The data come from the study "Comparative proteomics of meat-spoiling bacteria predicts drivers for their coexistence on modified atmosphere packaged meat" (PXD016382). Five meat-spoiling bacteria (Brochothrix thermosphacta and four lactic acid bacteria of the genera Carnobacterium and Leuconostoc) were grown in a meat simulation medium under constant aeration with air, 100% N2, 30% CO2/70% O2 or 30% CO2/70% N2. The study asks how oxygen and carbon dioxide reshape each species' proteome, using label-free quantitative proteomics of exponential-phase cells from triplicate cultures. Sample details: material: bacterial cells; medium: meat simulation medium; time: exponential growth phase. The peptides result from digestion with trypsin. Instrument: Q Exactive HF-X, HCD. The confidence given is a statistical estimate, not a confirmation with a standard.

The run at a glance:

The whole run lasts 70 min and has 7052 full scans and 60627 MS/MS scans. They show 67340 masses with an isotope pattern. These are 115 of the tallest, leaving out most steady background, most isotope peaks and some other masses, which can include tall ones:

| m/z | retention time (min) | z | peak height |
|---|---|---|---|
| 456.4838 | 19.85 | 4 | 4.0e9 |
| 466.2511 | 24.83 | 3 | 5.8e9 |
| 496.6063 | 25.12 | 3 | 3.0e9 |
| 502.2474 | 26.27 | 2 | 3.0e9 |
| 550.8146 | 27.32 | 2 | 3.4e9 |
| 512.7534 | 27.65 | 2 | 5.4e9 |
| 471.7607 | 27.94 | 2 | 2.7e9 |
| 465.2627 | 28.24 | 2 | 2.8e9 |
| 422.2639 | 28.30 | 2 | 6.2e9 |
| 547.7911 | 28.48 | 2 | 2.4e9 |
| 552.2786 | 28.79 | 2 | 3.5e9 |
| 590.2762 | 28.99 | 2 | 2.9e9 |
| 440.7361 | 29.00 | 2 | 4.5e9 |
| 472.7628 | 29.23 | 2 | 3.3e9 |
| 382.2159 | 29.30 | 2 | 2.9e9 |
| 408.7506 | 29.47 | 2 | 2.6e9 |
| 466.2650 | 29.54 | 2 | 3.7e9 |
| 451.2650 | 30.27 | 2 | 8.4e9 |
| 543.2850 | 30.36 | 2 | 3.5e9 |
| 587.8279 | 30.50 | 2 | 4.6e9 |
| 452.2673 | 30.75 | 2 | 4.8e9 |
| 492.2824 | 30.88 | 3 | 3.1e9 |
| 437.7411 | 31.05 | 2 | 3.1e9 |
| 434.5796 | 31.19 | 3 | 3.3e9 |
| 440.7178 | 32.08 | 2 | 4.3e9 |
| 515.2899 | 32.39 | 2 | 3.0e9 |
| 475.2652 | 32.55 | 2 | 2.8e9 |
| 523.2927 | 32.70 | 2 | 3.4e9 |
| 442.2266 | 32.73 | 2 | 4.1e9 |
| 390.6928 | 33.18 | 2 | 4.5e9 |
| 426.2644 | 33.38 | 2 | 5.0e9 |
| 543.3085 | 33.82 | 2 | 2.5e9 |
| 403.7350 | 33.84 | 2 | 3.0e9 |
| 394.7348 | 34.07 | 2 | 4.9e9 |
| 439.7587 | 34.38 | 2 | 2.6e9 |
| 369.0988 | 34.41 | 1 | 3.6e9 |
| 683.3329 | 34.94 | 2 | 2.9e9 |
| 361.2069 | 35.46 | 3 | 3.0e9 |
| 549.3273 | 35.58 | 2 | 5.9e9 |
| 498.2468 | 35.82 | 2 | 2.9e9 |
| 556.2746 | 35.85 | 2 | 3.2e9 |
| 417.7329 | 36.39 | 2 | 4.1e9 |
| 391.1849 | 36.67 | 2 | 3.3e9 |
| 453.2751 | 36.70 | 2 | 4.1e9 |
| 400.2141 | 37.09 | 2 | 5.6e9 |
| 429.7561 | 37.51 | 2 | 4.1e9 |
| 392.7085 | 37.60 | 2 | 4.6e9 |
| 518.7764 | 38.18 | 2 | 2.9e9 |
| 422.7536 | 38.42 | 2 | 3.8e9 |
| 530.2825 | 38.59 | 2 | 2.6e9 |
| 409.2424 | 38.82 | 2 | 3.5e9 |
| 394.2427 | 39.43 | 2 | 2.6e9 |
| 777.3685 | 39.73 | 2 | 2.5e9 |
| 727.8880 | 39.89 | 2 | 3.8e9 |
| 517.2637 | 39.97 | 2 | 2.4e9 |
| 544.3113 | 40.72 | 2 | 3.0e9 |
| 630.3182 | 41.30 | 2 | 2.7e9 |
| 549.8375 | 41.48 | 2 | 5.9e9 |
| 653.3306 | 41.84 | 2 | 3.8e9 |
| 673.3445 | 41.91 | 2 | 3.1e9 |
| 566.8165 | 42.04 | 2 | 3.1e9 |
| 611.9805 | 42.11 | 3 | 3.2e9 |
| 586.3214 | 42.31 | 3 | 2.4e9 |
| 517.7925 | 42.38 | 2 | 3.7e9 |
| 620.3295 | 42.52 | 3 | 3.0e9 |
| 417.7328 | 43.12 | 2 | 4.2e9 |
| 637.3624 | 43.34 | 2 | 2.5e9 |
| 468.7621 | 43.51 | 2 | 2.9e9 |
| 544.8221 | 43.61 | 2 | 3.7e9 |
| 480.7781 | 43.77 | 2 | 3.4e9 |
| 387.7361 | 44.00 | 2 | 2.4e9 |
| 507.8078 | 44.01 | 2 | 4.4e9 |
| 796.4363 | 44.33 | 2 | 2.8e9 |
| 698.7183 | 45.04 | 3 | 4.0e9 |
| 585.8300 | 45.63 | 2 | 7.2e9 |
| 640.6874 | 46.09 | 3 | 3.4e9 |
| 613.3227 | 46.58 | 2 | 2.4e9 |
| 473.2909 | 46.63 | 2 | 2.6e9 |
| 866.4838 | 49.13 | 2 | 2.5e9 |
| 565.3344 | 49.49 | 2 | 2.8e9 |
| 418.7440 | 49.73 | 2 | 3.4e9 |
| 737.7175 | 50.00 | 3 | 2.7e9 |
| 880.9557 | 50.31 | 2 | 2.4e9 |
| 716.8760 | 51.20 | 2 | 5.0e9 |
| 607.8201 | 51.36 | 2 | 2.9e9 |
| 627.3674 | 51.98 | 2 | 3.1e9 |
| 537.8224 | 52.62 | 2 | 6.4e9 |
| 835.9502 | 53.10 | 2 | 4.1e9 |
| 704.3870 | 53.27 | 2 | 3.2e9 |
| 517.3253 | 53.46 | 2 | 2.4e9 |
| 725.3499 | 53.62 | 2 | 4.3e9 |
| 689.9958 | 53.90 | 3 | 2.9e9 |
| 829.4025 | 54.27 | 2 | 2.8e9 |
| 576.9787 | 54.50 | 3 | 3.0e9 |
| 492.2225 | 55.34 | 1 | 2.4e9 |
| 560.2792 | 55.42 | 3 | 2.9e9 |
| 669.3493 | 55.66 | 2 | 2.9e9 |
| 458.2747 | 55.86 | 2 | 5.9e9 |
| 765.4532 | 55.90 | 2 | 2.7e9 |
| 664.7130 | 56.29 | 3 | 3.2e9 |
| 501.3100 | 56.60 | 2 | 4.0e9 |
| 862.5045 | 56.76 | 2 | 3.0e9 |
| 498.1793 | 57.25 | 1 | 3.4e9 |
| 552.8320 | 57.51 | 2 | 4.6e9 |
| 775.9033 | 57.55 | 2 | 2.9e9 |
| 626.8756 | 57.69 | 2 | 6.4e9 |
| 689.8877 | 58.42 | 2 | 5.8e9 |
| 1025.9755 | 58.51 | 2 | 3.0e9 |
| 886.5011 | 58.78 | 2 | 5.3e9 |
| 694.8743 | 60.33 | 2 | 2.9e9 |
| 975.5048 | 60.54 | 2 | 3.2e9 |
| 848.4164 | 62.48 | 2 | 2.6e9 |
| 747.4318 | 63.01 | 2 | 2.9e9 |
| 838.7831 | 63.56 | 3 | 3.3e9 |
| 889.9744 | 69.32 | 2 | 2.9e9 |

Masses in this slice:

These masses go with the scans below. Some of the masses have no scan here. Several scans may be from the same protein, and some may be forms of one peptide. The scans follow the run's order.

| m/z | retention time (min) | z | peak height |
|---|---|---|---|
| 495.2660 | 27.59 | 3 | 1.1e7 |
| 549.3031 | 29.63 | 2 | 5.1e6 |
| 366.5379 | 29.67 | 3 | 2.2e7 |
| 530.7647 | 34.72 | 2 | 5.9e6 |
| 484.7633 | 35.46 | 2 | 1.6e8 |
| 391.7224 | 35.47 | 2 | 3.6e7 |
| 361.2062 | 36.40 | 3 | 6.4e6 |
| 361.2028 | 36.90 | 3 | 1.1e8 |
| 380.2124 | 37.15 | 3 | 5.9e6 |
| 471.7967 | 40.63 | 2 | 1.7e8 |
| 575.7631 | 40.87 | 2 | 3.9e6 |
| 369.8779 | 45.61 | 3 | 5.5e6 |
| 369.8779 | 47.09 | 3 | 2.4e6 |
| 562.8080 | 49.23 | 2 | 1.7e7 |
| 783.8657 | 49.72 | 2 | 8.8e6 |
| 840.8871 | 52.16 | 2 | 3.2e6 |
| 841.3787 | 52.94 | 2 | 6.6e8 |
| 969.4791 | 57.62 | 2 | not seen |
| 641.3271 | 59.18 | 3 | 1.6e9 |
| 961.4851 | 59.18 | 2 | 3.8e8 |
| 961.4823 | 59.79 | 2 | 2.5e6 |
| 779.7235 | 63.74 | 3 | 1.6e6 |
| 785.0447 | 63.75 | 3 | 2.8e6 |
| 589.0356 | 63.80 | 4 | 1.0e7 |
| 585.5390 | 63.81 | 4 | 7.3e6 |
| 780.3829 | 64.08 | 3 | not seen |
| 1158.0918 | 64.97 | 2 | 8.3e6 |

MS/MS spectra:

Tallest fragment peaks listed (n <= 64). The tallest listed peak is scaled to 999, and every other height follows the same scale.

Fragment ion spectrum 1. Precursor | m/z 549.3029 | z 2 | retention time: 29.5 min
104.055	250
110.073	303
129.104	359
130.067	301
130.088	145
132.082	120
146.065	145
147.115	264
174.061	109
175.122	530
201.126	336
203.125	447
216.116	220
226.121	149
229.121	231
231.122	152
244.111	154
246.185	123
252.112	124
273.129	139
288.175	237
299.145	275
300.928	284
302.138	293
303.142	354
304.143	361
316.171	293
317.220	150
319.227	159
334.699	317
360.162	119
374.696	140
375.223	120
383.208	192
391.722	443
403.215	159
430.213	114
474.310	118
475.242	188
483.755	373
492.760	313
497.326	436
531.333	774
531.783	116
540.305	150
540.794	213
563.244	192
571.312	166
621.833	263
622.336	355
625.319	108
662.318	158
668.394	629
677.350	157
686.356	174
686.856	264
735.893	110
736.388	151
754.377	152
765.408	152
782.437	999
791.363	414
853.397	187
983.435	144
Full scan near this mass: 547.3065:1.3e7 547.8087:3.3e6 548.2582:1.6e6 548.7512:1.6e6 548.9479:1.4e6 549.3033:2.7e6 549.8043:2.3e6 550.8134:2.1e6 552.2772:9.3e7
Peaks accounted for: 782.437 [y7], 531.333 [y5], 668.394 [y6], 175.122 [y1], 391.722 [y7 2+], 483.755 [y8-H2O 2+], 304.143 [b5-NH3 2+], 334.699 [y6 2+], 492.760 [y8 2+], 110.073 [immonium H], 316.171 [b2], 288.175 [a2], 540.794 [precursor-NH3 2+], 383.208 [y7-NH3 2+], 765.408 [y7-NH3], 474.310 [y4], 430.213 [b3]
Sequence: LW(ox)NHGSVIR (highly likely)

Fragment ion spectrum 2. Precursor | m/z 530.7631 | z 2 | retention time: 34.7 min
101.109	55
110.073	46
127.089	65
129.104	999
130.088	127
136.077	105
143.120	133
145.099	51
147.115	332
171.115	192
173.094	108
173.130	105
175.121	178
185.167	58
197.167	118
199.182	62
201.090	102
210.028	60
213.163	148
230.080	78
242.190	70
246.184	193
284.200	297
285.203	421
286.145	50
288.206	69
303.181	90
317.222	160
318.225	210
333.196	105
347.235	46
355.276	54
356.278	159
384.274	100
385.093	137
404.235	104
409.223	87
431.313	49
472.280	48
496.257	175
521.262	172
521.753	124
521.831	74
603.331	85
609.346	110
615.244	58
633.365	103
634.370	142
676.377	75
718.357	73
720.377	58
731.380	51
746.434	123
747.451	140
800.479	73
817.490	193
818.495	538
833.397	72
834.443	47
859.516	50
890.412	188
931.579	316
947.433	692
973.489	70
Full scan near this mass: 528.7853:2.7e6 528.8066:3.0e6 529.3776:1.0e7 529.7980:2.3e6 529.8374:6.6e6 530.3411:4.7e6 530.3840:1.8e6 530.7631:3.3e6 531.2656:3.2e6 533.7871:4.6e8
Peaks accounted for: 129.104 [y1-H2O], 947.433 [y9], 147.115 [y1], 171.115 [b2], 890.412 [y8], 143.120 [a2], 130.088 [y1-NH3], 521.753 [precursor-H2O 2+], 333.196 [y2], 404.235 [y3], 603.331 [y5], 230.080 [internal GGD], 718.357 [y6], 833.397 [y7], 101.109 [immonium K]
Sequence: IGGDDAQAWK (almost certain)

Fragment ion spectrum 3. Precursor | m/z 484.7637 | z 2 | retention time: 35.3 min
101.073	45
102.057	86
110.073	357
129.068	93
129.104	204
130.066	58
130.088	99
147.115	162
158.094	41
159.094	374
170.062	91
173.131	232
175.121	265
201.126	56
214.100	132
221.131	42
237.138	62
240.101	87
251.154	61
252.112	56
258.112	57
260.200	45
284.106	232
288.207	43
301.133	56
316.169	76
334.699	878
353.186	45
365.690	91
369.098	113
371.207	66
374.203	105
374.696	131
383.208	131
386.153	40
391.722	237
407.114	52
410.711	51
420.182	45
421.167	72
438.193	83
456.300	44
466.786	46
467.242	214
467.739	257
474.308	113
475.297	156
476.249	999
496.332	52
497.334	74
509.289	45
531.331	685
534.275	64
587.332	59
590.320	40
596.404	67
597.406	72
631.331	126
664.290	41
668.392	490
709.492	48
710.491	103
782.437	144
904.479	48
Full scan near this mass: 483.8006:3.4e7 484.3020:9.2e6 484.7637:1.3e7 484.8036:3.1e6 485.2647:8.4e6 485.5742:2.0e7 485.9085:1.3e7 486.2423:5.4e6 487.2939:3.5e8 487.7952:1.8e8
Compared with scan 1, the neutral mass is about 129.08 Da lighter. Shared peaks include that scan's y1, y4, y5, y6, y6 2+, y7 and y7 2+. Moved by the same mass: that scan's b3 to 301.133 (b2 here).
Peaks accounted for: 476.249 [precursor-NH3 2+], 334.699 [y6 2+], 531.331 [y5], 668.392 [y6], 159.094 [immonium W], 110.073 [immonium H], 175.121 [y1], 391.722 [y7 2+], 284.106 [b2-NH3], 782.437 [y7], 383.208 [y7-NH3 2+], 474.308 [y4], 438.193 [b3], 421.167 [b3-NH3], 252.112 [internal NH], 301.133 [b2], 420.182 [b3-H2O], 456.300 [y4-H2O], 288.207 [y2], 158.094 [y1-NH3], 664.290 [b6-NH3]
Sequence: WNHGSVIR (almost certain)

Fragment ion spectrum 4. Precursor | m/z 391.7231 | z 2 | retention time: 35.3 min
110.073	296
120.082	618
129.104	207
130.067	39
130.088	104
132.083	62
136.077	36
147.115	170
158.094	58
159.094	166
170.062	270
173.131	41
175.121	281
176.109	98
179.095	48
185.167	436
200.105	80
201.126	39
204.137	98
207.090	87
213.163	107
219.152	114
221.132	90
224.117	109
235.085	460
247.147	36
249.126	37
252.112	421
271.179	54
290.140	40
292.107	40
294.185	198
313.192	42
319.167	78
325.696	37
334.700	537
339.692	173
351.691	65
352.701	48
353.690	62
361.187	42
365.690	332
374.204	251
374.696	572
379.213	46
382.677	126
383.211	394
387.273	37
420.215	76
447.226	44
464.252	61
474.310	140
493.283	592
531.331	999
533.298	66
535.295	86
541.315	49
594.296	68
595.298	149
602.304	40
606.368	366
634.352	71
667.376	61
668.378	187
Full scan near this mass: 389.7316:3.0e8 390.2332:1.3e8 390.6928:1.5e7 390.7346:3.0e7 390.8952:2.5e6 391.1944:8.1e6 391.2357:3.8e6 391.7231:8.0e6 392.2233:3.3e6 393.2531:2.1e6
Against scan 3, this peptide measures about 186.08 Da lighter. The two peak together, so the shorter may have broken off the longer in the ion source. Recurring here: scan 3's y1, y4, y5 and y6 2+. Moved by the same mass: that scan's b3 to 252.112 (b2 here).
Peaks accounted for: 531.331 [y5], 334.700 [y6 2+], 235.085 [b2-NH3], 252.112 [b2], 383.211 [precursor-NH3 2+], 110.073 [immonium H], 175.121 [y1], 474.310 [y4], 224.117 [a2], 158.094 [y1-NH3], 271.179 [y2-NH3], 292.107 [b3-NH3], 325.696 [y6-H2O 2+], 387.273 [y3]
Sequence: NHGSVIR (almost certain)

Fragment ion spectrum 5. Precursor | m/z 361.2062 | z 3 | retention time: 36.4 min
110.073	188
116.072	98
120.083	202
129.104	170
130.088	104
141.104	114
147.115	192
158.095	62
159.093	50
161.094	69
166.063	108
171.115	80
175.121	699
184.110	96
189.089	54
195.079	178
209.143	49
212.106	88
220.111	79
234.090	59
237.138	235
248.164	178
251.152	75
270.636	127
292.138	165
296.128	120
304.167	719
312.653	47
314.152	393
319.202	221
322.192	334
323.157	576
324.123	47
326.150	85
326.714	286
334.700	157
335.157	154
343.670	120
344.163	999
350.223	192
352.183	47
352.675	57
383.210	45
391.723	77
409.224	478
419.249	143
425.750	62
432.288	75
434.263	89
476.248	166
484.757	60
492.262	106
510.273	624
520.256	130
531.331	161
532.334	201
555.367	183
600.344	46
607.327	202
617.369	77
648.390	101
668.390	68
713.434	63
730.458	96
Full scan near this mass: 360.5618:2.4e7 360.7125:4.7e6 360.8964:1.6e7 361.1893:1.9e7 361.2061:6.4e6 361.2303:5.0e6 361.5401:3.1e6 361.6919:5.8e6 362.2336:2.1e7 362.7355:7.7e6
Relative to scan 1, this peptide measures about 15.99 Da lighter. The peaks in common include that scan's y1, y5, y6, y6 2+ and y7 2+. Moved by the same mass, divided by the ion's charge: scan 1's y8 2+ to 484.757.
Peaks accounted for: 175.121 [y1], 110.073 [immonium H], 476.248 [y8-NH3 2+], 531.331 [y5], 334.700 [y6 2+], 391.723 [y7 2+], 668.390 [y6], 158.095 [y1-NH3], 484.757 [y8 2+], 159.093 [immonium W], 383.210 [y7-NH3 2+]
Sequence: LWNHGSVIR (almost certain)
Further peaks fit a co-eluting peptide: IVHLGQIATK, 3+, precursor 360.56. Ions: 147.115 [y1], 248.164 [y2], 319.202 [y3], 350.223 [b3], 432.288 [y4], 617.369 [y6], 648.390 [b6], 730.458 [y7]

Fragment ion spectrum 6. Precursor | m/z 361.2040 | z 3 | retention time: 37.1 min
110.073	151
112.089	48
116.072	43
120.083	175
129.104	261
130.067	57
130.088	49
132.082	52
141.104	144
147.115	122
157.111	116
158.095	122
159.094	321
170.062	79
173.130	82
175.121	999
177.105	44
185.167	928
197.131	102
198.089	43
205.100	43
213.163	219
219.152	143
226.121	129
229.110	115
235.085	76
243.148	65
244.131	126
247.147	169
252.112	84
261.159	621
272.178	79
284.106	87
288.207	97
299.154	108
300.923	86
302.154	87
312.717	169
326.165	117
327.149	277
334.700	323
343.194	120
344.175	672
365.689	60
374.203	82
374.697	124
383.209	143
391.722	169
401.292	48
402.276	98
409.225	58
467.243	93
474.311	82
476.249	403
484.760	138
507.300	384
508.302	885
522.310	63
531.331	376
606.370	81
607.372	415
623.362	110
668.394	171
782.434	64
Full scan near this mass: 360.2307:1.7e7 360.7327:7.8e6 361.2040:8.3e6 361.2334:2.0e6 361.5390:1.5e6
Same precursor as scan 5. Recurring here: scan 5's y1, y5, y6, y6 2+, y7 2+ and y8 2+.
Peaks accounted for: 175.121 [y1], 476.249 [y8-NH3 2+], 531.331 [y5], 334.700 [y6 2+], 159.094 [immonium W], 668.394 [y6], 391.722 [y7 2+], 110.073 [immonium H], 383.209 [y7-NH3 2+], 484.760 [y8 2+], 226.121 [internal GSV-H2O], 244.131 [internal GSV], 158.095 [y1-NH3], 157.111 [y1-H2O], 288.207 [y2], 474.311 [y4], 272.178 [a2], 782.434 [y7], 112.089 [immonium R-NH3]
Sequence: LWNHGSVIR (highly likely)

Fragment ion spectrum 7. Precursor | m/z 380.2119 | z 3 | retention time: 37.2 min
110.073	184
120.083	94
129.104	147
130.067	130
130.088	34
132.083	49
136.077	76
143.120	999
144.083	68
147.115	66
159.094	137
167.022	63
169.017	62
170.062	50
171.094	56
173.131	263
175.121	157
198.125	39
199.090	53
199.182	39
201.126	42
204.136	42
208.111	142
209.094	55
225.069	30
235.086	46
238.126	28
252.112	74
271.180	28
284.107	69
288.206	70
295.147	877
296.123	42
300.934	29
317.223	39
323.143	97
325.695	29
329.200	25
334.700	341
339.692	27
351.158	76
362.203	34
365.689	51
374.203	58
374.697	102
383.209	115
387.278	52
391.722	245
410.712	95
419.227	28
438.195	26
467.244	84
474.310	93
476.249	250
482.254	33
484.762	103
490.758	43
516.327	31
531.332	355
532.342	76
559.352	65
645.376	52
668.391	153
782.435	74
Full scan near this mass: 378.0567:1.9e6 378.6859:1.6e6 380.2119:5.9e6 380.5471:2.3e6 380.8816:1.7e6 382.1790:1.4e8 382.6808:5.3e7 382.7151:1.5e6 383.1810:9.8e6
Relative to scan 5, the neutral mass is about 57.02 Da heavier. The peaks in common include scan 5's y1, y5, y6, y6 2+, y7 2+ and y8 2+.
Peaks accounted for: 143.120 [a1], 531.332 [y5], 334.700 [y6 2+], 476.249 [y8-NH3 2+], 391.722 [y7 2+], 110.073 [immonium H], 175.121 [y1], 668.391 [y6], 159.094 [immonium W], 383.209 [y7-NH3 2+], 484.762 [y8 2+], 474.310 [y4], 782.435 [y7], 252.112 [internal NH], 288.206 [y2], 387.278 [y3], 325.695 [y6-H2O 2+], 271.180 [y2-NH3], 438.195 [internal WNH], 329.200 [a2]
Sequence: (cam)-LWNHGSVIR (highly likely)

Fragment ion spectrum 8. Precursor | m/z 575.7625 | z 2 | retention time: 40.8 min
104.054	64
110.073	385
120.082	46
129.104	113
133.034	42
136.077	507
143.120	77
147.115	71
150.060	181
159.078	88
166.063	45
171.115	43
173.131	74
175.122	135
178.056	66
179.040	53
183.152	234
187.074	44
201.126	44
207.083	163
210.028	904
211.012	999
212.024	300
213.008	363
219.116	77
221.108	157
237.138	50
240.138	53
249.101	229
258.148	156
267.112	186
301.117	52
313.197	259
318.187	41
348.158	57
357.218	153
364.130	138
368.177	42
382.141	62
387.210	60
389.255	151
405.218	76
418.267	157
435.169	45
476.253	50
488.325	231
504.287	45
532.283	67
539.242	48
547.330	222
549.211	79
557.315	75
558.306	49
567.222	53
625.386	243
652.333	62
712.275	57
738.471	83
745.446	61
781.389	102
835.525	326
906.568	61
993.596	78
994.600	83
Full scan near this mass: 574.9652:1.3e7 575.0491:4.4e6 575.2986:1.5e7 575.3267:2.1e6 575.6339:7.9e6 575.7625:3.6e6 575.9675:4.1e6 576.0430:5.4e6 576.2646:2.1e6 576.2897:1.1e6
Peaks accounted for: 136.077 [immonium Y], 110.073 [immonium H], 150.060 [y1], 207.083 [y2], 104.054 [immonium M], 652.333 [b6], 539.242 [b5], 368.177 [b3]
Sequence: MVHNGIEYGM (more likely than not)

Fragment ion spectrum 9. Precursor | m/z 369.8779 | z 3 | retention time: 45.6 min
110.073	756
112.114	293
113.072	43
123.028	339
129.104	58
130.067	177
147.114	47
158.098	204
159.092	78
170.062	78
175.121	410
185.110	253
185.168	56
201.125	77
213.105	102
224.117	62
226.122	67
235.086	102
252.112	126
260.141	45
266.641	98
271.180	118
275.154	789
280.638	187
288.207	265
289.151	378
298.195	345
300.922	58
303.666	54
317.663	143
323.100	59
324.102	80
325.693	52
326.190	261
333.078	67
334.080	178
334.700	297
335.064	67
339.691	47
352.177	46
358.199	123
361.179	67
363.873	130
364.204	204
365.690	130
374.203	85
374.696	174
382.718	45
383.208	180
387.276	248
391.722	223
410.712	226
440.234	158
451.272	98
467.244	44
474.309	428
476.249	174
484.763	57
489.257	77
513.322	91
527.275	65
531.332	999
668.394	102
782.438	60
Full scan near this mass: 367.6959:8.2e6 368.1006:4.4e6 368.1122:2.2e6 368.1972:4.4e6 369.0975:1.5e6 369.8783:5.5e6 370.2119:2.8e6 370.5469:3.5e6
Compared with scan 5, this peptide measures about 26.02 Da heavier. The peaks in common include that scan's y1, y5, y6, y6 2+, y7 2+ and y8 2+.
Peaks accounted for: 531.332 [y5], 110.073 [immonium H], 474.309 [y4], 175.121 [y1], 289.151 [b4 2+], 298.195 [a2], 334.700 [y6 2+], 112.114 [a1], 288.207 [y2], 326.190 [b2], 387.276 [y3], 410.712 [b7 2+], 391.722 [y7 2+], 364.204 [precursor-NH3 3+], 280.638 [b4-NH3 2+], 383.208 [y7-NH3 2+], 476.249 [y8-NH3 2+], 440.234 [b3], 317.663 [b5 2+], 363.873 [precursor-H2O 3+], 252.112 [internal NH], 271.180 [y2-NH3], 668.394 [y6], 513.322 [y5-H2O], 159.092 [immonium W], 361.179 [b6 2+], 224.117 [internal NH-CO], 782.438 [y7], 484.763 [y8 2+], 325.693 [y6-H2O 2+], 352.177 [b6-H2O 2+], 382.718 [y7-H2O 2+]
Sequence: (+26)-LWNHGSVIR (highly likely)

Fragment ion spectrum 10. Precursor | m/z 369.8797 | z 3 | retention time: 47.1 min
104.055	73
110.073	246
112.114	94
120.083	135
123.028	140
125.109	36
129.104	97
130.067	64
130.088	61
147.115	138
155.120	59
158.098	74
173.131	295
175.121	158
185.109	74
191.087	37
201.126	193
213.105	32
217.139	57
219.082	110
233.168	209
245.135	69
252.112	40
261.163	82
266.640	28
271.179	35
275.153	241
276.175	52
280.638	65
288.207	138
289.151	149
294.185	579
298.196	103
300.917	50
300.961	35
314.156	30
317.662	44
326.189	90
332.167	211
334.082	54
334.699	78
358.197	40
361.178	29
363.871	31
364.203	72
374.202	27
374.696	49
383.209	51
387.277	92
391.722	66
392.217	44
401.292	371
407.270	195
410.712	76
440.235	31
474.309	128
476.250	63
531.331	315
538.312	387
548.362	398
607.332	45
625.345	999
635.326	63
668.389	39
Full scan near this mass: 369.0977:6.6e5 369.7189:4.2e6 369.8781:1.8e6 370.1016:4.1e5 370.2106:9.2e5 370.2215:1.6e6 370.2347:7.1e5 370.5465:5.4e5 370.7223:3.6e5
The same precursor as scan 9. Shared peaks include scan 9's y1, y2, y3, y4, y5, y6, y6 2+ and y7 2+.
Peaks accounted for: 531.331 [y5], 110.073 [immonium H], 175.121 [y1], 289.151 [b4 2+], 288.207 [y2], 474.309 [y4], 298.196 [a2], 112.114 [a1], 387.277 [y3], 326.189 [b2], 334.699 [y6 2+], 410.712 [b7 2+], 364.203 [precursor-NH3 3+], 391.722 [y7 2+], 280.638 [b4-NH3 2+], 476.250 [y8-NH3 2+], 383.209 [y7-NH3 2+], 317.662 [b5 2+], 668.389 [y6], 271.179 [y2-NH3], 440.235 [b3], 363.871 [precursor-H2O 3+], 361.178 [b6 2+]
Sequence: (+26)-LWNHGSVIR (more likely than not)

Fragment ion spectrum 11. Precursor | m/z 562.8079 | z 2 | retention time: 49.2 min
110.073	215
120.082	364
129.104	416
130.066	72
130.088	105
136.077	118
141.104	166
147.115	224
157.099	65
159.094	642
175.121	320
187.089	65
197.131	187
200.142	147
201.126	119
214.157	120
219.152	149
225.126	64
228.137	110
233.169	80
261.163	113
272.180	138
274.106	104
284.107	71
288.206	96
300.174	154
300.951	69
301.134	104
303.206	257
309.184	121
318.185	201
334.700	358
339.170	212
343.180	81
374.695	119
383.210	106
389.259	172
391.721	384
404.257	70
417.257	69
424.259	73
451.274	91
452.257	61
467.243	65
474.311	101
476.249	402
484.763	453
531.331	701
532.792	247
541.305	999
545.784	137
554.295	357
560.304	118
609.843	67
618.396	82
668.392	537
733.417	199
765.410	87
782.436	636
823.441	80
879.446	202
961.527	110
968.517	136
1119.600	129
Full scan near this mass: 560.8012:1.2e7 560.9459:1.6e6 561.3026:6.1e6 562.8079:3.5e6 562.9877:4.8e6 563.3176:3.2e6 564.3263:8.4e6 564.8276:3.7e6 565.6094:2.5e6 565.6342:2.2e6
Compared with scan 5, this peptide measures about 43.00 Da heavier. The peaks in common include scan 5's y1, y5, y6, y6 2+, y7 2+ and y8 2+.
Peaks accounted for: 531.331 [y5], 159.094 [immonium W], 782.436 [y7], 668.392 [y6], 484.763 [y8 2+], 129.104 [a1], 476.249 [y8-NH3 2+], 391.721 [y7 2+], 334.700 [y6 2+], 554.295 [precursor-NH3 2+], 175.121 [y1], 110.073 [immonium H], 968.517 [y8], 383.210 [y7-NH3 2+], 301.134 [internal WN], 474.311 [y4], 288.206 [y2], 765.410 [y7-NH3], 343.180 [b2], 157.099 [b1]
Sequence: (carb)-LWNHGSVIR (highly likely)

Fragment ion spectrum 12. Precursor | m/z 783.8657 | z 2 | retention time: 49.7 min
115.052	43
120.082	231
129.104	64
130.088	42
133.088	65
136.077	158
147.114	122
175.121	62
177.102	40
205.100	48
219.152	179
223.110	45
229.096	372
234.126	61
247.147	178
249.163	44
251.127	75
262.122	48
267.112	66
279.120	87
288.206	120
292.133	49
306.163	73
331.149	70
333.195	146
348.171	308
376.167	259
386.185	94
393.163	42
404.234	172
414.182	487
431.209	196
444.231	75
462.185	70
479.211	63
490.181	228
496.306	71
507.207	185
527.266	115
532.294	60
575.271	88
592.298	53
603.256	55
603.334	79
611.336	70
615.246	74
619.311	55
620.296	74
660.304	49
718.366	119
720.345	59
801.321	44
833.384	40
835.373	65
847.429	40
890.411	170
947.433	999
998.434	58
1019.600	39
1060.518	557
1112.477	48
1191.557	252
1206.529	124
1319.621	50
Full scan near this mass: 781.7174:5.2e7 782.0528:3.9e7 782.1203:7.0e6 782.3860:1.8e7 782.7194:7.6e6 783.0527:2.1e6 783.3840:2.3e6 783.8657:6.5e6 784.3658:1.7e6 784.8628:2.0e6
Relative to scan 2, the neutral mass is about 506.21 Da heavier. Shared peaks include scan 2's y1, y2, y3, y5, y6, y7, y8 and y9.
Peaks accounted for: 947.433 [y9], 1060.518 [y10], 229.096 [b3], 348.171 [a4], 376.167 [b4], 1191.557 [y11], 120.082 [immonium F], 490.181 [b5-NH3], 507.207 [b5], 404.234 [y3], 890.411 [y8], 333.195 [y2], 147.114 [y1], 718.366 [y6], 386.185 [internal QAW], 279.120 [internal FM], 603.334 [y5], 251.127 [internal FM-CO], 620.296 [b6], 129.104 [y1-H2O], 479.211 [a5], 234.126 [internal NF-CO], 532.294 [y4], 592.298 [a6], 262.122 [internal NF], 115.052 [b2], 130.088 [y1-NH3], 393.163 [internal NFM], 833.384 [y7]
Sequence: GGNFMIGGDDAQAWK (almost certain)

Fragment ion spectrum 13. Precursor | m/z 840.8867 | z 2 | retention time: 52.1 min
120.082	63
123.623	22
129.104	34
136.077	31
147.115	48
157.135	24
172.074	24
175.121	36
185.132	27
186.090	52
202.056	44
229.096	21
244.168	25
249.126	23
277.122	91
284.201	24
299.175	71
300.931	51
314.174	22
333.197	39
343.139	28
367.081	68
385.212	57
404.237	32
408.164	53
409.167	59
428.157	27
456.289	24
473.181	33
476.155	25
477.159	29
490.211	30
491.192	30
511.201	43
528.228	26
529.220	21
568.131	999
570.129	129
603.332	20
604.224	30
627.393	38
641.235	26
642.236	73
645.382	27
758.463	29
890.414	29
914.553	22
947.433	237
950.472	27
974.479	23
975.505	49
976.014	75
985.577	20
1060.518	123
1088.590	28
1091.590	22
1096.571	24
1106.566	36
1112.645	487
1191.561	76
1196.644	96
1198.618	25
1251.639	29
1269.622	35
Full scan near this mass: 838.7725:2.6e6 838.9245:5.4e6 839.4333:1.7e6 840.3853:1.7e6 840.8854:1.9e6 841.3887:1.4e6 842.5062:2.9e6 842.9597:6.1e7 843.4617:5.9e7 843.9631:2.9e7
Against scan 12, the neutral mass is about 114.04 Da heavier. Shared peaks include scan 12's y1, y2, y3, y5, y8, y9, y10 and y11. Moved by the same mass: that scan's b2 to 229.096 (b3 here), b3 to 343.139 (b4 here), b4 to 490.211 (b5 here).
Peaks accounted for: 947.433 [y9], 1060.518 [y10], 1191.561 [y11], 120.082 [immonium F], 147.115 [y1], 333.197 [y2], 129.104 [y1-H2O], 473.181 [b5-NH3], 404.237 [y3], 490.211 [b5], 604.224 [b6-NH3], 890.414 [y8], 343.139 [b4], 172.074 [b2], 229.096 [b3], 603.332 [y5]
Sequence: NGGNFMIGGDDAQAWK (almost certain)
Further peaks fit a co-eluting peptide: ANLLYGVTMQEAGVSK, 2+, precursor 840.95. Ions: 186.090 [b2], 299.175 [b3], 950.472 [y9], 1106.566 [y11], 1269.622 [y12]

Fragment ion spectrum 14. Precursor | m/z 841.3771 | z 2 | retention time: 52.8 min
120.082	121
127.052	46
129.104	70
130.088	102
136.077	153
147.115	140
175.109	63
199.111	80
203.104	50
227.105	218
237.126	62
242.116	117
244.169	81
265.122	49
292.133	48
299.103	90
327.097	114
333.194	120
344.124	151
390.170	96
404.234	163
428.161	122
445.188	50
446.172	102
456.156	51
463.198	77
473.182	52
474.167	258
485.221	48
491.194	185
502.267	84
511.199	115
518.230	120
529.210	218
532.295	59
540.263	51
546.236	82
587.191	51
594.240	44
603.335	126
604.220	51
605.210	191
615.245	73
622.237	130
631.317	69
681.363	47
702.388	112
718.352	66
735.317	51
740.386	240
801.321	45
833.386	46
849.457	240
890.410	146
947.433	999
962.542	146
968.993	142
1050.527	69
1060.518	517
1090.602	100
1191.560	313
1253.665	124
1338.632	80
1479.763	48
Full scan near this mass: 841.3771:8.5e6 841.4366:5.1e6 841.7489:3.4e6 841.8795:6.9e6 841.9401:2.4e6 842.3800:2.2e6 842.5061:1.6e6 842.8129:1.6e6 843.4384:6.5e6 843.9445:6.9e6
Relative to scan 13, the neutral mass is about 0.98 Da heavier. The peaks in common include scan 13's y1, y2, y3, y5, y8, y9, y10 and y11. Shifted by that mass: that scan's b4 to 344.124, b5 to 491.194.
Peaks accounted for: 947.433 [y9], 1060.518 [y10], 1191.560 [y11], 474.167 [b5-NH3], 605.210 [b6-NH3], 491.194 [b5], 404.234 [y3], 344.124 [b4], 890.410 [y8], 147.115 [y1], 622.237 [b6], 603.335 [y5], 120.082 [immonium F], 333.194 [y2], 327.097 [b4-NH3], 130.088 [y1-NH3], 1338.632 [y12], 463.198 [a5], 129.104 [y1-H2O], 532.295 [y4], 473.182 [b5-H2O], 604.220 [b6-H2O], 735.317 [b7], 833.386 [y7], 594.240 [a6]
Sequence: N(deam)GGNFMIGGDDAQAWK (highly likely)

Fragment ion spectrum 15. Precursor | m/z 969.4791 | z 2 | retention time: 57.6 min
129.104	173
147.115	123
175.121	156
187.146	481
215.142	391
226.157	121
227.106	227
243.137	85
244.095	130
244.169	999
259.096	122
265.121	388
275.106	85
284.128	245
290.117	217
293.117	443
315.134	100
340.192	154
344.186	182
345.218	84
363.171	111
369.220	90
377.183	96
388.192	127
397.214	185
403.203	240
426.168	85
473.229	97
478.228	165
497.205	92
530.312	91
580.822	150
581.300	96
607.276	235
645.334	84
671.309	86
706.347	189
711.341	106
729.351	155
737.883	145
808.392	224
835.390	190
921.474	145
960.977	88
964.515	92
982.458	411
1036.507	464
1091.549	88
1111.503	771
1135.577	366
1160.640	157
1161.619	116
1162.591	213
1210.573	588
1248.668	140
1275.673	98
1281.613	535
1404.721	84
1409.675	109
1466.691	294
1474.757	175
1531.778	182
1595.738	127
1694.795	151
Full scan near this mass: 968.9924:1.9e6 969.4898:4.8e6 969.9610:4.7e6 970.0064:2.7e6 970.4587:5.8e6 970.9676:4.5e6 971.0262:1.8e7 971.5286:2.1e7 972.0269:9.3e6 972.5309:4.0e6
Peaks accounted for: 244.169 [y2], 403.203 [b3], 290.117 [b2], 1162.591 [y10], 129.104 [y1-H2O], 1694.795 [b14], 147.115 [y1], 226.157 [y2-H2O], 1275.673 [y11], 960.977 [precursor-NH3 2+], 1091.549 [y9], 1404.721 [y12]
Sequence: SW(ox)LMELAEEQFAKDPK (about even); alternatively SWLM(ox)ELAEEQFAKDPK (about even)
Localization is not certain.
Further peaks fit a co-eluting peptide: TLEEGQAVEFEVETSDR, 2+, precursor 969.96. Ions: 175.121 [y1], 215.142 [b2], 344.186 [b3], 377.183 [y3], 473.229 [b4], 478.228 [y4], 607.276 [y5], 706.347 [y6], 729.351 [b7], 835.390 [y7], 982.458 [y8], 1111.503 [y9], 1210.573 [y10], 1281.613 [y11], 1409.675 [y12], 1466.691 [y13], 1595.738 [y14]

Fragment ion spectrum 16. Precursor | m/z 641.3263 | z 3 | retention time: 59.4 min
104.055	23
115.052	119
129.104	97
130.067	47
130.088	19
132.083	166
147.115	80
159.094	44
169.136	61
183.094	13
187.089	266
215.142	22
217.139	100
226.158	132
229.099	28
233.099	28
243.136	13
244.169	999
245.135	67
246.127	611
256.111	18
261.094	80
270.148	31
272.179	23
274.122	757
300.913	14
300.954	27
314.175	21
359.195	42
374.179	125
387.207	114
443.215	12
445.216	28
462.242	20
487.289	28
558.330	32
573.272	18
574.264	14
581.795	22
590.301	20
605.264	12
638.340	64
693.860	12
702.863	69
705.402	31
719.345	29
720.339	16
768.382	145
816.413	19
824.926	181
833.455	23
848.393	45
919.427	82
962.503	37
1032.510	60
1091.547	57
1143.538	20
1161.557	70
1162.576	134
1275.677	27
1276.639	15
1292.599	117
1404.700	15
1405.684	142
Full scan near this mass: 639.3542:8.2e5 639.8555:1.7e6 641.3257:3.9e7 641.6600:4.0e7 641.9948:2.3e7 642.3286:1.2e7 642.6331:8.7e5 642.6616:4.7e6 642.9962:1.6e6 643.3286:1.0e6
Peaks accounted for: 244.169 [y2], 274.122 [b2], 246.127 [a2], 824.926 [y14 2+], 768.382 [y13 2+], 1162.576 [y10], 226.158 [y2-H2O], 374.179 [internal LME], 387.207 [b3], 217.139 [internal LM-CO], 129.104 [y1-H2O], 261.094 [internal ME], 147.115 [y1], 702.863 [y12 2+], 245.135 [internal LM], 638.340 [y11 2+], 1091.547 [y9], 159.094 [immonium W], 359.195 [y3], 962.503 [y8], 558.330 [y5], 705.402 [y6], 487.289 [y4], 233.099 [internal ME-CO], 445.216 [internal MELA], 1275.677 [y11], 833.455 [y7], 104.055 [immonium M], 581.795 [y10 2+], 215.142 [internal EL-CO], 314.175 [internal ELA], 462.242 [internal FAKD], 816.413 [y14-NH3 2+], 130.088 [y1-NH3], 256.111 [b2-H2O], 243.136 [internal EL], 443.215 [internal ELAE], 693.860 [y12-H2O 2+]
Sequence: SWLMELAEEQFAKDPK (almost certain)

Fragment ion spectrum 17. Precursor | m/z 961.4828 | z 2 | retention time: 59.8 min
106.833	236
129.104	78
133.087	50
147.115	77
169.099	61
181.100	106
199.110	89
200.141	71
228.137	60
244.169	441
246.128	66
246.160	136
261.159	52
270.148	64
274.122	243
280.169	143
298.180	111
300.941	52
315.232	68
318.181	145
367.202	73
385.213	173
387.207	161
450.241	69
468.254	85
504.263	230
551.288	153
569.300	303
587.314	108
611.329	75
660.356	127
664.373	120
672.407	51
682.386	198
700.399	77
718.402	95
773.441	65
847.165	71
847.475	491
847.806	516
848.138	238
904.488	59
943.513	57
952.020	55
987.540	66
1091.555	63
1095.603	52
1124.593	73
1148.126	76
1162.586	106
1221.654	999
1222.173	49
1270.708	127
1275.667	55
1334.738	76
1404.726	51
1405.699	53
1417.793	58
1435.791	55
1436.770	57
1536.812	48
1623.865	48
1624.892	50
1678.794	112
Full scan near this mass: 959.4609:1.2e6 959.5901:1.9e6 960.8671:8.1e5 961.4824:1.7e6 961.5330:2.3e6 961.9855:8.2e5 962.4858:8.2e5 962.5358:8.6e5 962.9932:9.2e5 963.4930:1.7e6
Same neutral mass as scan 16, at another charge and at about the same time. Shared peaks include that scan's b2, b3, y1, y2, y9, y10 and y11.
Peaks accounted for: 244.169 [y2], 274.122 [b2], 387.207 [b3], 1678.794 [b14], 1162.586 [y10], 129.104 [y1-H2O], 147.115 [y1], 246.128 [a2], 1091.555 [y9], 1275.667 [y11], 1404.726 [y12]
Sequence: SWLMELAEEQFAKDPK (almost certain)

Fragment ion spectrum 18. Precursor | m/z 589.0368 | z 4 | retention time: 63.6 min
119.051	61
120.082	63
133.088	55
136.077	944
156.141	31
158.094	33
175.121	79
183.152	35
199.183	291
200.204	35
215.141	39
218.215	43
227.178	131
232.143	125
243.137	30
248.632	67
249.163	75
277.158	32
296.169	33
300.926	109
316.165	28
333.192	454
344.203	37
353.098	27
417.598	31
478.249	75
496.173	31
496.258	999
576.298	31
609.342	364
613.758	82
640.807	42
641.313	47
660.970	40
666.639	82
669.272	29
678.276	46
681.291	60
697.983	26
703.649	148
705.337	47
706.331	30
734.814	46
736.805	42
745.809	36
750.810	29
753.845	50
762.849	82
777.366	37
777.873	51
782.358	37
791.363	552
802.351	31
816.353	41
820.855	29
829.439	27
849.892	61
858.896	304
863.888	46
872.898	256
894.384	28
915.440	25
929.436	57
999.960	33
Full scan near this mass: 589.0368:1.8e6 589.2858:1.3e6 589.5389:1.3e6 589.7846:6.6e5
Peaks accounted for: 496.258 [y4], 136.077 [immonium Y], 333.192 [y3], 609.342 [y5], 199.183 [a2], 227.178 [b2], 232.143 [y2], 175.121 [y1], 249.163 [internal YL-CO], 478.249 [y4-H2O], 248.632 [y4 2+], 120.082 [immonium F], 215.141 [internal IE-CO], 158.094 [y1-NH3], 296.169 [y5-H2O 2+], 277.158 [internal YL], 243.137 [internal IE], 820.855 [y14 2+], 894.384 [y15 2+], 316.165 [y3-NH3]
Sequence: IIEPLFESIAEEDGYLYTGR with a calcium ion in place of two protons (+37.947 Da) (unlocalised) (about even)

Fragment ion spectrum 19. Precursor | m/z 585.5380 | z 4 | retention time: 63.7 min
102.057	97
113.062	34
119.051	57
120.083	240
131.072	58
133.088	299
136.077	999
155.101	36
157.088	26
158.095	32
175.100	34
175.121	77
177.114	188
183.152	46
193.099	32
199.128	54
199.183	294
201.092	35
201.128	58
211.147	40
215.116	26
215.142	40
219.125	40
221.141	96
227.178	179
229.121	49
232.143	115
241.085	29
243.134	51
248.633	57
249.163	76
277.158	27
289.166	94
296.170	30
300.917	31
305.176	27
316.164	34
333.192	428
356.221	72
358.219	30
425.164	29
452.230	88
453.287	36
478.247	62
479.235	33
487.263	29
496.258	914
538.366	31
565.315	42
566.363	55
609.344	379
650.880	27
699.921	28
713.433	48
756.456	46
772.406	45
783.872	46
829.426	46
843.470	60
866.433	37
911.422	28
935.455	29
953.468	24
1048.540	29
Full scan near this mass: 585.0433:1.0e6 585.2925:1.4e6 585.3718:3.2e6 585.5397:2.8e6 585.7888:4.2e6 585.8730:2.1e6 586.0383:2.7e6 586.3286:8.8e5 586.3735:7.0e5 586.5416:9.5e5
Peaks accounted for: 136.077 [immonium Y], 496.258 [y4], 333.192 [y3], 609.344 [y5], 199.183 [a2], 120.083 [immonium F], 227.178 [b2], 232.143 [y2], 102.057 [immonium E], 175.121 [y1], 249.163 [internal YL-CO], 356.221 [b3], 478.247 [y4-H2O], 201.128 [internal SI], 248.633 [y4 2+], 566.363 [b5], 713.433 [b6], 829.426 [y7], 183.152 [internal PL-CO], 772.406 [y6], 211.147 [internal PL], 866.433 [b7], 316.164 [y3-NH3], 479.235 [y4-NH3], 158.095 [y1-NH3], 538.366 [a5], 296.170 [y5-H2O 2+], 358.219 [internal PLF], 487.263 [internal EPLF], 425.164 [internal E(al)SIA], 935.455 [b8-H2O], 1048.540 [b9-H2O], 305.176 [y5 2+], 277.158 [internal YL], 215.116 [y2-NH3], 953.468 [b8]
Sequence: IIEPLFESIAEEDGYLYTGR with an aluminium ion in place of three protons (+23.958 Da); the site is not settled (highly likely)

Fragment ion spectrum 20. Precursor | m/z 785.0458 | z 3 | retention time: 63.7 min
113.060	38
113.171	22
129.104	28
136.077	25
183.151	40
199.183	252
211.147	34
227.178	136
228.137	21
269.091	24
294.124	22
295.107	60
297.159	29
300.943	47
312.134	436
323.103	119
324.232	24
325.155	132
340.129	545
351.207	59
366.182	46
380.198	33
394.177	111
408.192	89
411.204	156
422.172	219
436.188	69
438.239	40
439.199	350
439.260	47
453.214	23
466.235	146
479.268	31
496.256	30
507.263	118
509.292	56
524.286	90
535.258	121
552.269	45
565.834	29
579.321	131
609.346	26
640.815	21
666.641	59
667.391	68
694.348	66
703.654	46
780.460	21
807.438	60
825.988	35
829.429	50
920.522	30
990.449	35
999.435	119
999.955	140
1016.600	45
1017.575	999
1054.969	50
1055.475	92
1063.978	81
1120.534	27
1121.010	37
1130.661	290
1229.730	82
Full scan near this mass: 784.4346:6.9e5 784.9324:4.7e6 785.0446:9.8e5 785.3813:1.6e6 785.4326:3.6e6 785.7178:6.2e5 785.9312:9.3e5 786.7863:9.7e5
Peaks accounted for: 199.183 [a2], 227.178 [b2], 1055.475 [y18-H2O 2+ isotope], 1063.978 [y18 2+], 666.641 [y17 3+], 1054.969 [y18-H2O 2+], 829.429 [y7], 990.449 [y17-H2O 2+], 496.256 [y4], 609.346 [y5], 136.077 [immonium Y]
Sequence: IIEPLFESIAEEDGYLYTGR plus a calcium ion in place of two protons (+37.947 Da), site not determined (about even)

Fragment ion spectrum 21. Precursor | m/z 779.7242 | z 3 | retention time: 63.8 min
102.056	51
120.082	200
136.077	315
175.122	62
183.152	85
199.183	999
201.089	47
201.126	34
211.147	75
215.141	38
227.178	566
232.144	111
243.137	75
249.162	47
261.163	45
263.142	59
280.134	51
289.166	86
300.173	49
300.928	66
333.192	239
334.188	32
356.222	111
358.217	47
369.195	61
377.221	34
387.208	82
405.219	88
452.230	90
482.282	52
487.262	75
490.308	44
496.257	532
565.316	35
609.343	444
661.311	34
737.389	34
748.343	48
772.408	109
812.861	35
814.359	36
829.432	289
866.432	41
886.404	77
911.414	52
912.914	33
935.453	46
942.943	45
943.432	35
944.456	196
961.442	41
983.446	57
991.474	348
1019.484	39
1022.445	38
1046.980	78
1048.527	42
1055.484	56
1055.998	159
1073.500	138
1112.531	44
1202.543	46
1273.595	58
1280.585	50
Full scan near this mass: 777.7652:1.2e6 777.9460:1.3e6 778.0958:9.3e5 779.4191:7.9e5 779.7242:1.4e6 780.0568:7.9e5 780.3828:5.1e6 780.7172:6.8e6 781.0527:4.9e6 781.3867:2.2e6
Compared with scan 19, the neutral mass is about 1.97 Da lighter. Shared peaks include scan 19's b3, y1, y2, y3, y4, y5, y6 and y7.
Peaks accounted for: 199.183 [a2], 227.178 [b2], 496.257 [y4], 609.343 [y5], 991.474 [y17 2+], 136.077 [immonium Y], 829.432 [y7], 333.192 [y3], 120.082 [immonium F], 944.456 [y8], 1055.998 [y18 2+], 1073.500 [y9], 232.144 [y2], 356.222 [b3], 772.408 [y6], 183.152 [internal PL-CO], 1046.980 [y18-H2O 2+], 886.404 [y15 2+], 211.147 [internal PL], 487.262 [internal EPLF], 243.137 [internal IE], 175.122 [y1], 1055.484 [y9-H2O], 102.056 [immonium E], 748.343 [y13 2+], 358.217 [internal PLF], 261.163 [internal LF], 942.943 [y16 2+], 1112.531 [y19 2+], 215.141 [internal IE-CO], 812.861 [y14 2+], 201.126 [internal SI]
Sequence: IIEPLFESIAEEDGYLYTGR + a sodium ion in place of a proton (+21.982 Da) (site open) (highly likely)

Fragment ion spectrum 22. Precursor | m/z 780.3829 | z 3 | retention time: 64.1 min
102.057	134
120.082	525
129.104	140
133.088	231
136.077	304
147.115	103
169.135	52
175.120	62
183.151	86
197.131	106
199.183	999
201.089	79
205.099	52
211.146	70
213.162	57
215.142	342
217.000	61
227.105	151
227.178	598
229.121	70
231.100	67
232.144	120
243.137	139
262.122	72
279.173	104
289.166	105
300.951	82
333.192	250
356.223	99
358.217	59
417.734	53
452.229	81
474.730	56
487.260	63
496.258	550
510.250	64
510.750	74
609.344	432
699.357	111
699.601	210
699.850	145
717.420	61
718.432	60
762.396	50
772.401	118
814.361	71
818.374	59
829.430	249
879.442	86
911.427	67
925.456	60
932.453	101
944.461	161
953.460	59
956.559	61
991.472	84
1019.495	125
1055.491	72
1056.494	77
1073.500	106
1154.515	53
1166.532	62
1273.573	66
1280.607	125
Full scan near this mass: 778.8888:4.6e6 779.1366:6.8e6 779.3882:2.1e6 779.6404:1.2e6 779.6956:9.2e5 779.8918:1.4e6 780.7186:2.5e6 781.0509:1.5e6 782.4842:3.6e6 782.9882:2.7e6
The same neutral mass as scan 19, at another charge and at about the same time. Shared peaks include that scan's b8, y1, y2, y3, y4, y5, y6 and y7.
Peaks accounted for: 199.183 [a2], 227.178 [b2], 496.258 [y4], 120.082 [immonium F], 609.344 [y5], 215.142 [internal IE-CO], 136.077 [immonium Y], 333.192 [y3], 829.430 [y7], 944.461 [y8], 227.105 [internal EP], 243.137 [internal IE], 102.057 [immonium E], 232.144 [y2], 772.401 [y6], 1073.500 [y9], 356.223 [b3], 183.151 [internal PL-CO], 201.089 [internal AE], 1056.494 [y9-H2O isotope], 1055.491 [y9-H2O], 211.146 [internal PL], 1273.573 [y11], 487.260 [internal EPLF], 175.120 [y1], 358.217 [internal PLF], 953.460 [b8]
Sequence: IIEPLFESIAEEDGYLYTGR, carrying an aluminium ion in place of three protons (+23.958 Da) at an undetermined site (highly likely)

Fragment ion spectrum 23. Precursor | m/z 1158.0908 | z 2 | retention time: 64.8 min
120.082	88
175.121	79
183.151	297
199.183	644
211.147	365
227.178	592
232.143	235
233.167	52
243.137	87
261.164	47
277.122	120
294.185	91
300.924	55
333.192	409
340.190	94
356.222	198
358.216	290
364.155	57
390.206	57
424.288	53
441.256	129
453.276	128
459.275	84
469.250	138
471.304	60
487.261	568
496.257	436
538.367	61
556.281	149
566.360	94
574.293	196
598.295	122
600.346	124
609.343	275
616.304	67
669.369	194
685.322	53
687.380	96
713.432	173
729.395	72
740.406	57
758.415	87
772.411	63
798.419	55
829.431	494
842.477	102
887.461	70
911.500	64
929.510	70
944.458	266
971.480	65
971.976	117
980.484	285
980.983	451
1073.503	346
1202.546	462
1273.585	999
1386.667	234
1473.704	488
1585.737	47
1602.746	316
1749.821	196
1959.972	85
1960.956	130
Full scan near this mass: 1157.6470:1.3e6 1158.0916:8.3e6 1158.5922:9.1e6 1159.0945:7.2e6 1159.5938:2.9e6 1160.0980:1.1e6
Relative to scan 21, the neutral mass is about 21.98 Da lighter. The peaks in common include that scan's y2, y3, y4, y5, y6, y7, y8 and y9. Shifted by that mass, divided by the ion's charge: scan 21's y17 2+ to 980.484.
Peaks accounted for: 1273.585 [y11], 199.183 [a2], 227.178 [b2], 487.261 [internal EPLF], 829.431 [y7], 1473.704 [y13], 1202.546 [y10], 980.983 [y17 2+ isotope], 496.257 [y4], 333.192 [y3], 211.147 [internal PL], 1073.503 [y9], 1602.746 [y14], 183.151 [internal PL-CO], 358.216 [internal PLF], 980.484 [y17 2+], 609.343 [y5], 944.458 [y8], 232.143 [y2], 1386.667 [y12], 356.222 [b3], 574.293 [internal PLFES], 1749.821 [y15], 713.432 [b6], 453.276 [b4], 277.122 [internal FE], 971.976 [y17-NH3 2+], 842.477 [b7], 687.380 [internal PLFESI], 566.360 [b5], 340.190 [internal IEP], 120.082 [immonium F], 243.137 [internal IE], 1959.972 [y17], 175.121 [y1], 929.510 [b8], 971.480 [y17-H2O 2+], 911.500 [b8-H2O], 772.411 [y6], 538.367 [a5], 364.155 [internal FES], 390.206 [internal LFE], 685.322 [y12-NH3 2+], 233.167 [internal LF-CO], 261.164 [internal LF]
Sequence: IIEPLFESIAEEDGYLYTGR (almost certain)

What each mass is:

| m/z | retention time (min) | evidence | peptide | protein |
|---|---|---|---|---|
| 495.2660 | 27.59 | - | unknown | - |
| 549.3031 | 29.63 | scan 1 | LW(ox)NHGSVIR | gnd |
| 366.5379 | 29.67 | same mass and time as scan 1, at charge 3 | LW(ox)NHGSVIR | gnd |
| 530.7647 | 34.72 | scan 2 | IGGDDAQAWK | gnd |
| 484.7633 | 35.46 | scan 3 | WNHGSVIR | gnd |
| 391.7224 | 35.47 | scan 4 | NHGSVIR | gnd |
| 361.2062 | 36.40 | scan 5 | LWNHGSVIR | gnd |
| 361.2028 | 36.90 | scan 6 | LWNHGSVIR | gnd |
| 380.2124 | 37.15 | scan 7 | (cam)-LWNHGSVIR | gnd |
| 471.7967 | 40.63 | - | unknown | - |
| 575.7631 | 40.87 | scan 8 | MVHNGIEYGM (uncertain) | gnd, if the peptide is right |
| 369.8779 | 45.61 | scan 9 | (+26)-LWNHGSVIR | gnd |
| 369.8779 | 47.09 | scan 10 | (+26)-LWNHGSVIR (uncertain) | gnd, if the peptide is right |
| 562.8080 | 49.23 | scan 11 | (carb)-LWNHGSVIR | gnd |
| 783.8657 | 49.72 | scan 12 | GGNFMIGGDDAQAWK | gnd |
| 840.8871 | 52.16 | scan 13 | NGGNFMIGGDDAQAWK | gnd |
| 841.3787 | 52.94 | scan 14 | N(deam)GGNFMIGGDDAQAWK | gnd |
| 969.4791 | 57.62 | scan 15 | SW(ox)LMELAEEQFAKDPK (site uncertain) | gnd |
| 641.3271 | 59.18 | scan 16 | SWLMELAEEQFAKDPK | gnd |
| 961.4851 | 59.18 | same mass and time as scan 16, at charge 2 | SWLMELAEEQFAKDPK | gnd |
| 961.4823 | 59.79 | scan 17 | SWLMELAEEQFAKDPK | gnd |
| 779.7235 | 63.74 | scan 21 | IIEPLFESIAEEDGYLYTGR and a sodium ion in place of a proton (+21.982 Da), position not fixed by the fragments | gnd |
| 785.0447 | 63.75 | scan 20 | IIEPLFESIAEEDGYLYTGR + a calcium ion in place of two protons (+37.947 Da) (site open) (only a guess) | gnd, if the peptide is right |
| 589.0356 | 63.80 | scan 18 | IIEPLFESIAEEDGYLYTGR with a calcium ion in place of two protons (+37.947 Da); the site is not settled (only a guess) | gnd, if the peptide is right |
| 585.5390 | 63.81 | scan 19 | IIEPLFESIAEEDGYLYTGR with an aluminium ion in place of three protons (+23.958 Da); the site is not settled | gnd |
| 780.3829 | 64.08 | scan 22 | IIEPLFESIAEEDGYLYTGR with an aluminium ion in place of three protons (+23.958 Da); the site is not settled | gnd |
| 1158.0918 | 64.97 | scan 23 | IIEPLFESIAEEDGYLYTGR | gnd |

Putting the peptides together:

- Scans 1, 2, 3, 4, 5, 6, 7, 9, 11, 12, 13, 14, 15, 16, 17, 19, 21, 22 and 23: 8 peptides of Decarboxylating 6-phosphogluconate dehydrogenase (gnd, A0AB35G114). These scans cover residues 131-166 and 210-234 of its 302 residues. Scans 8, 10, 18 and 20 may belong here too.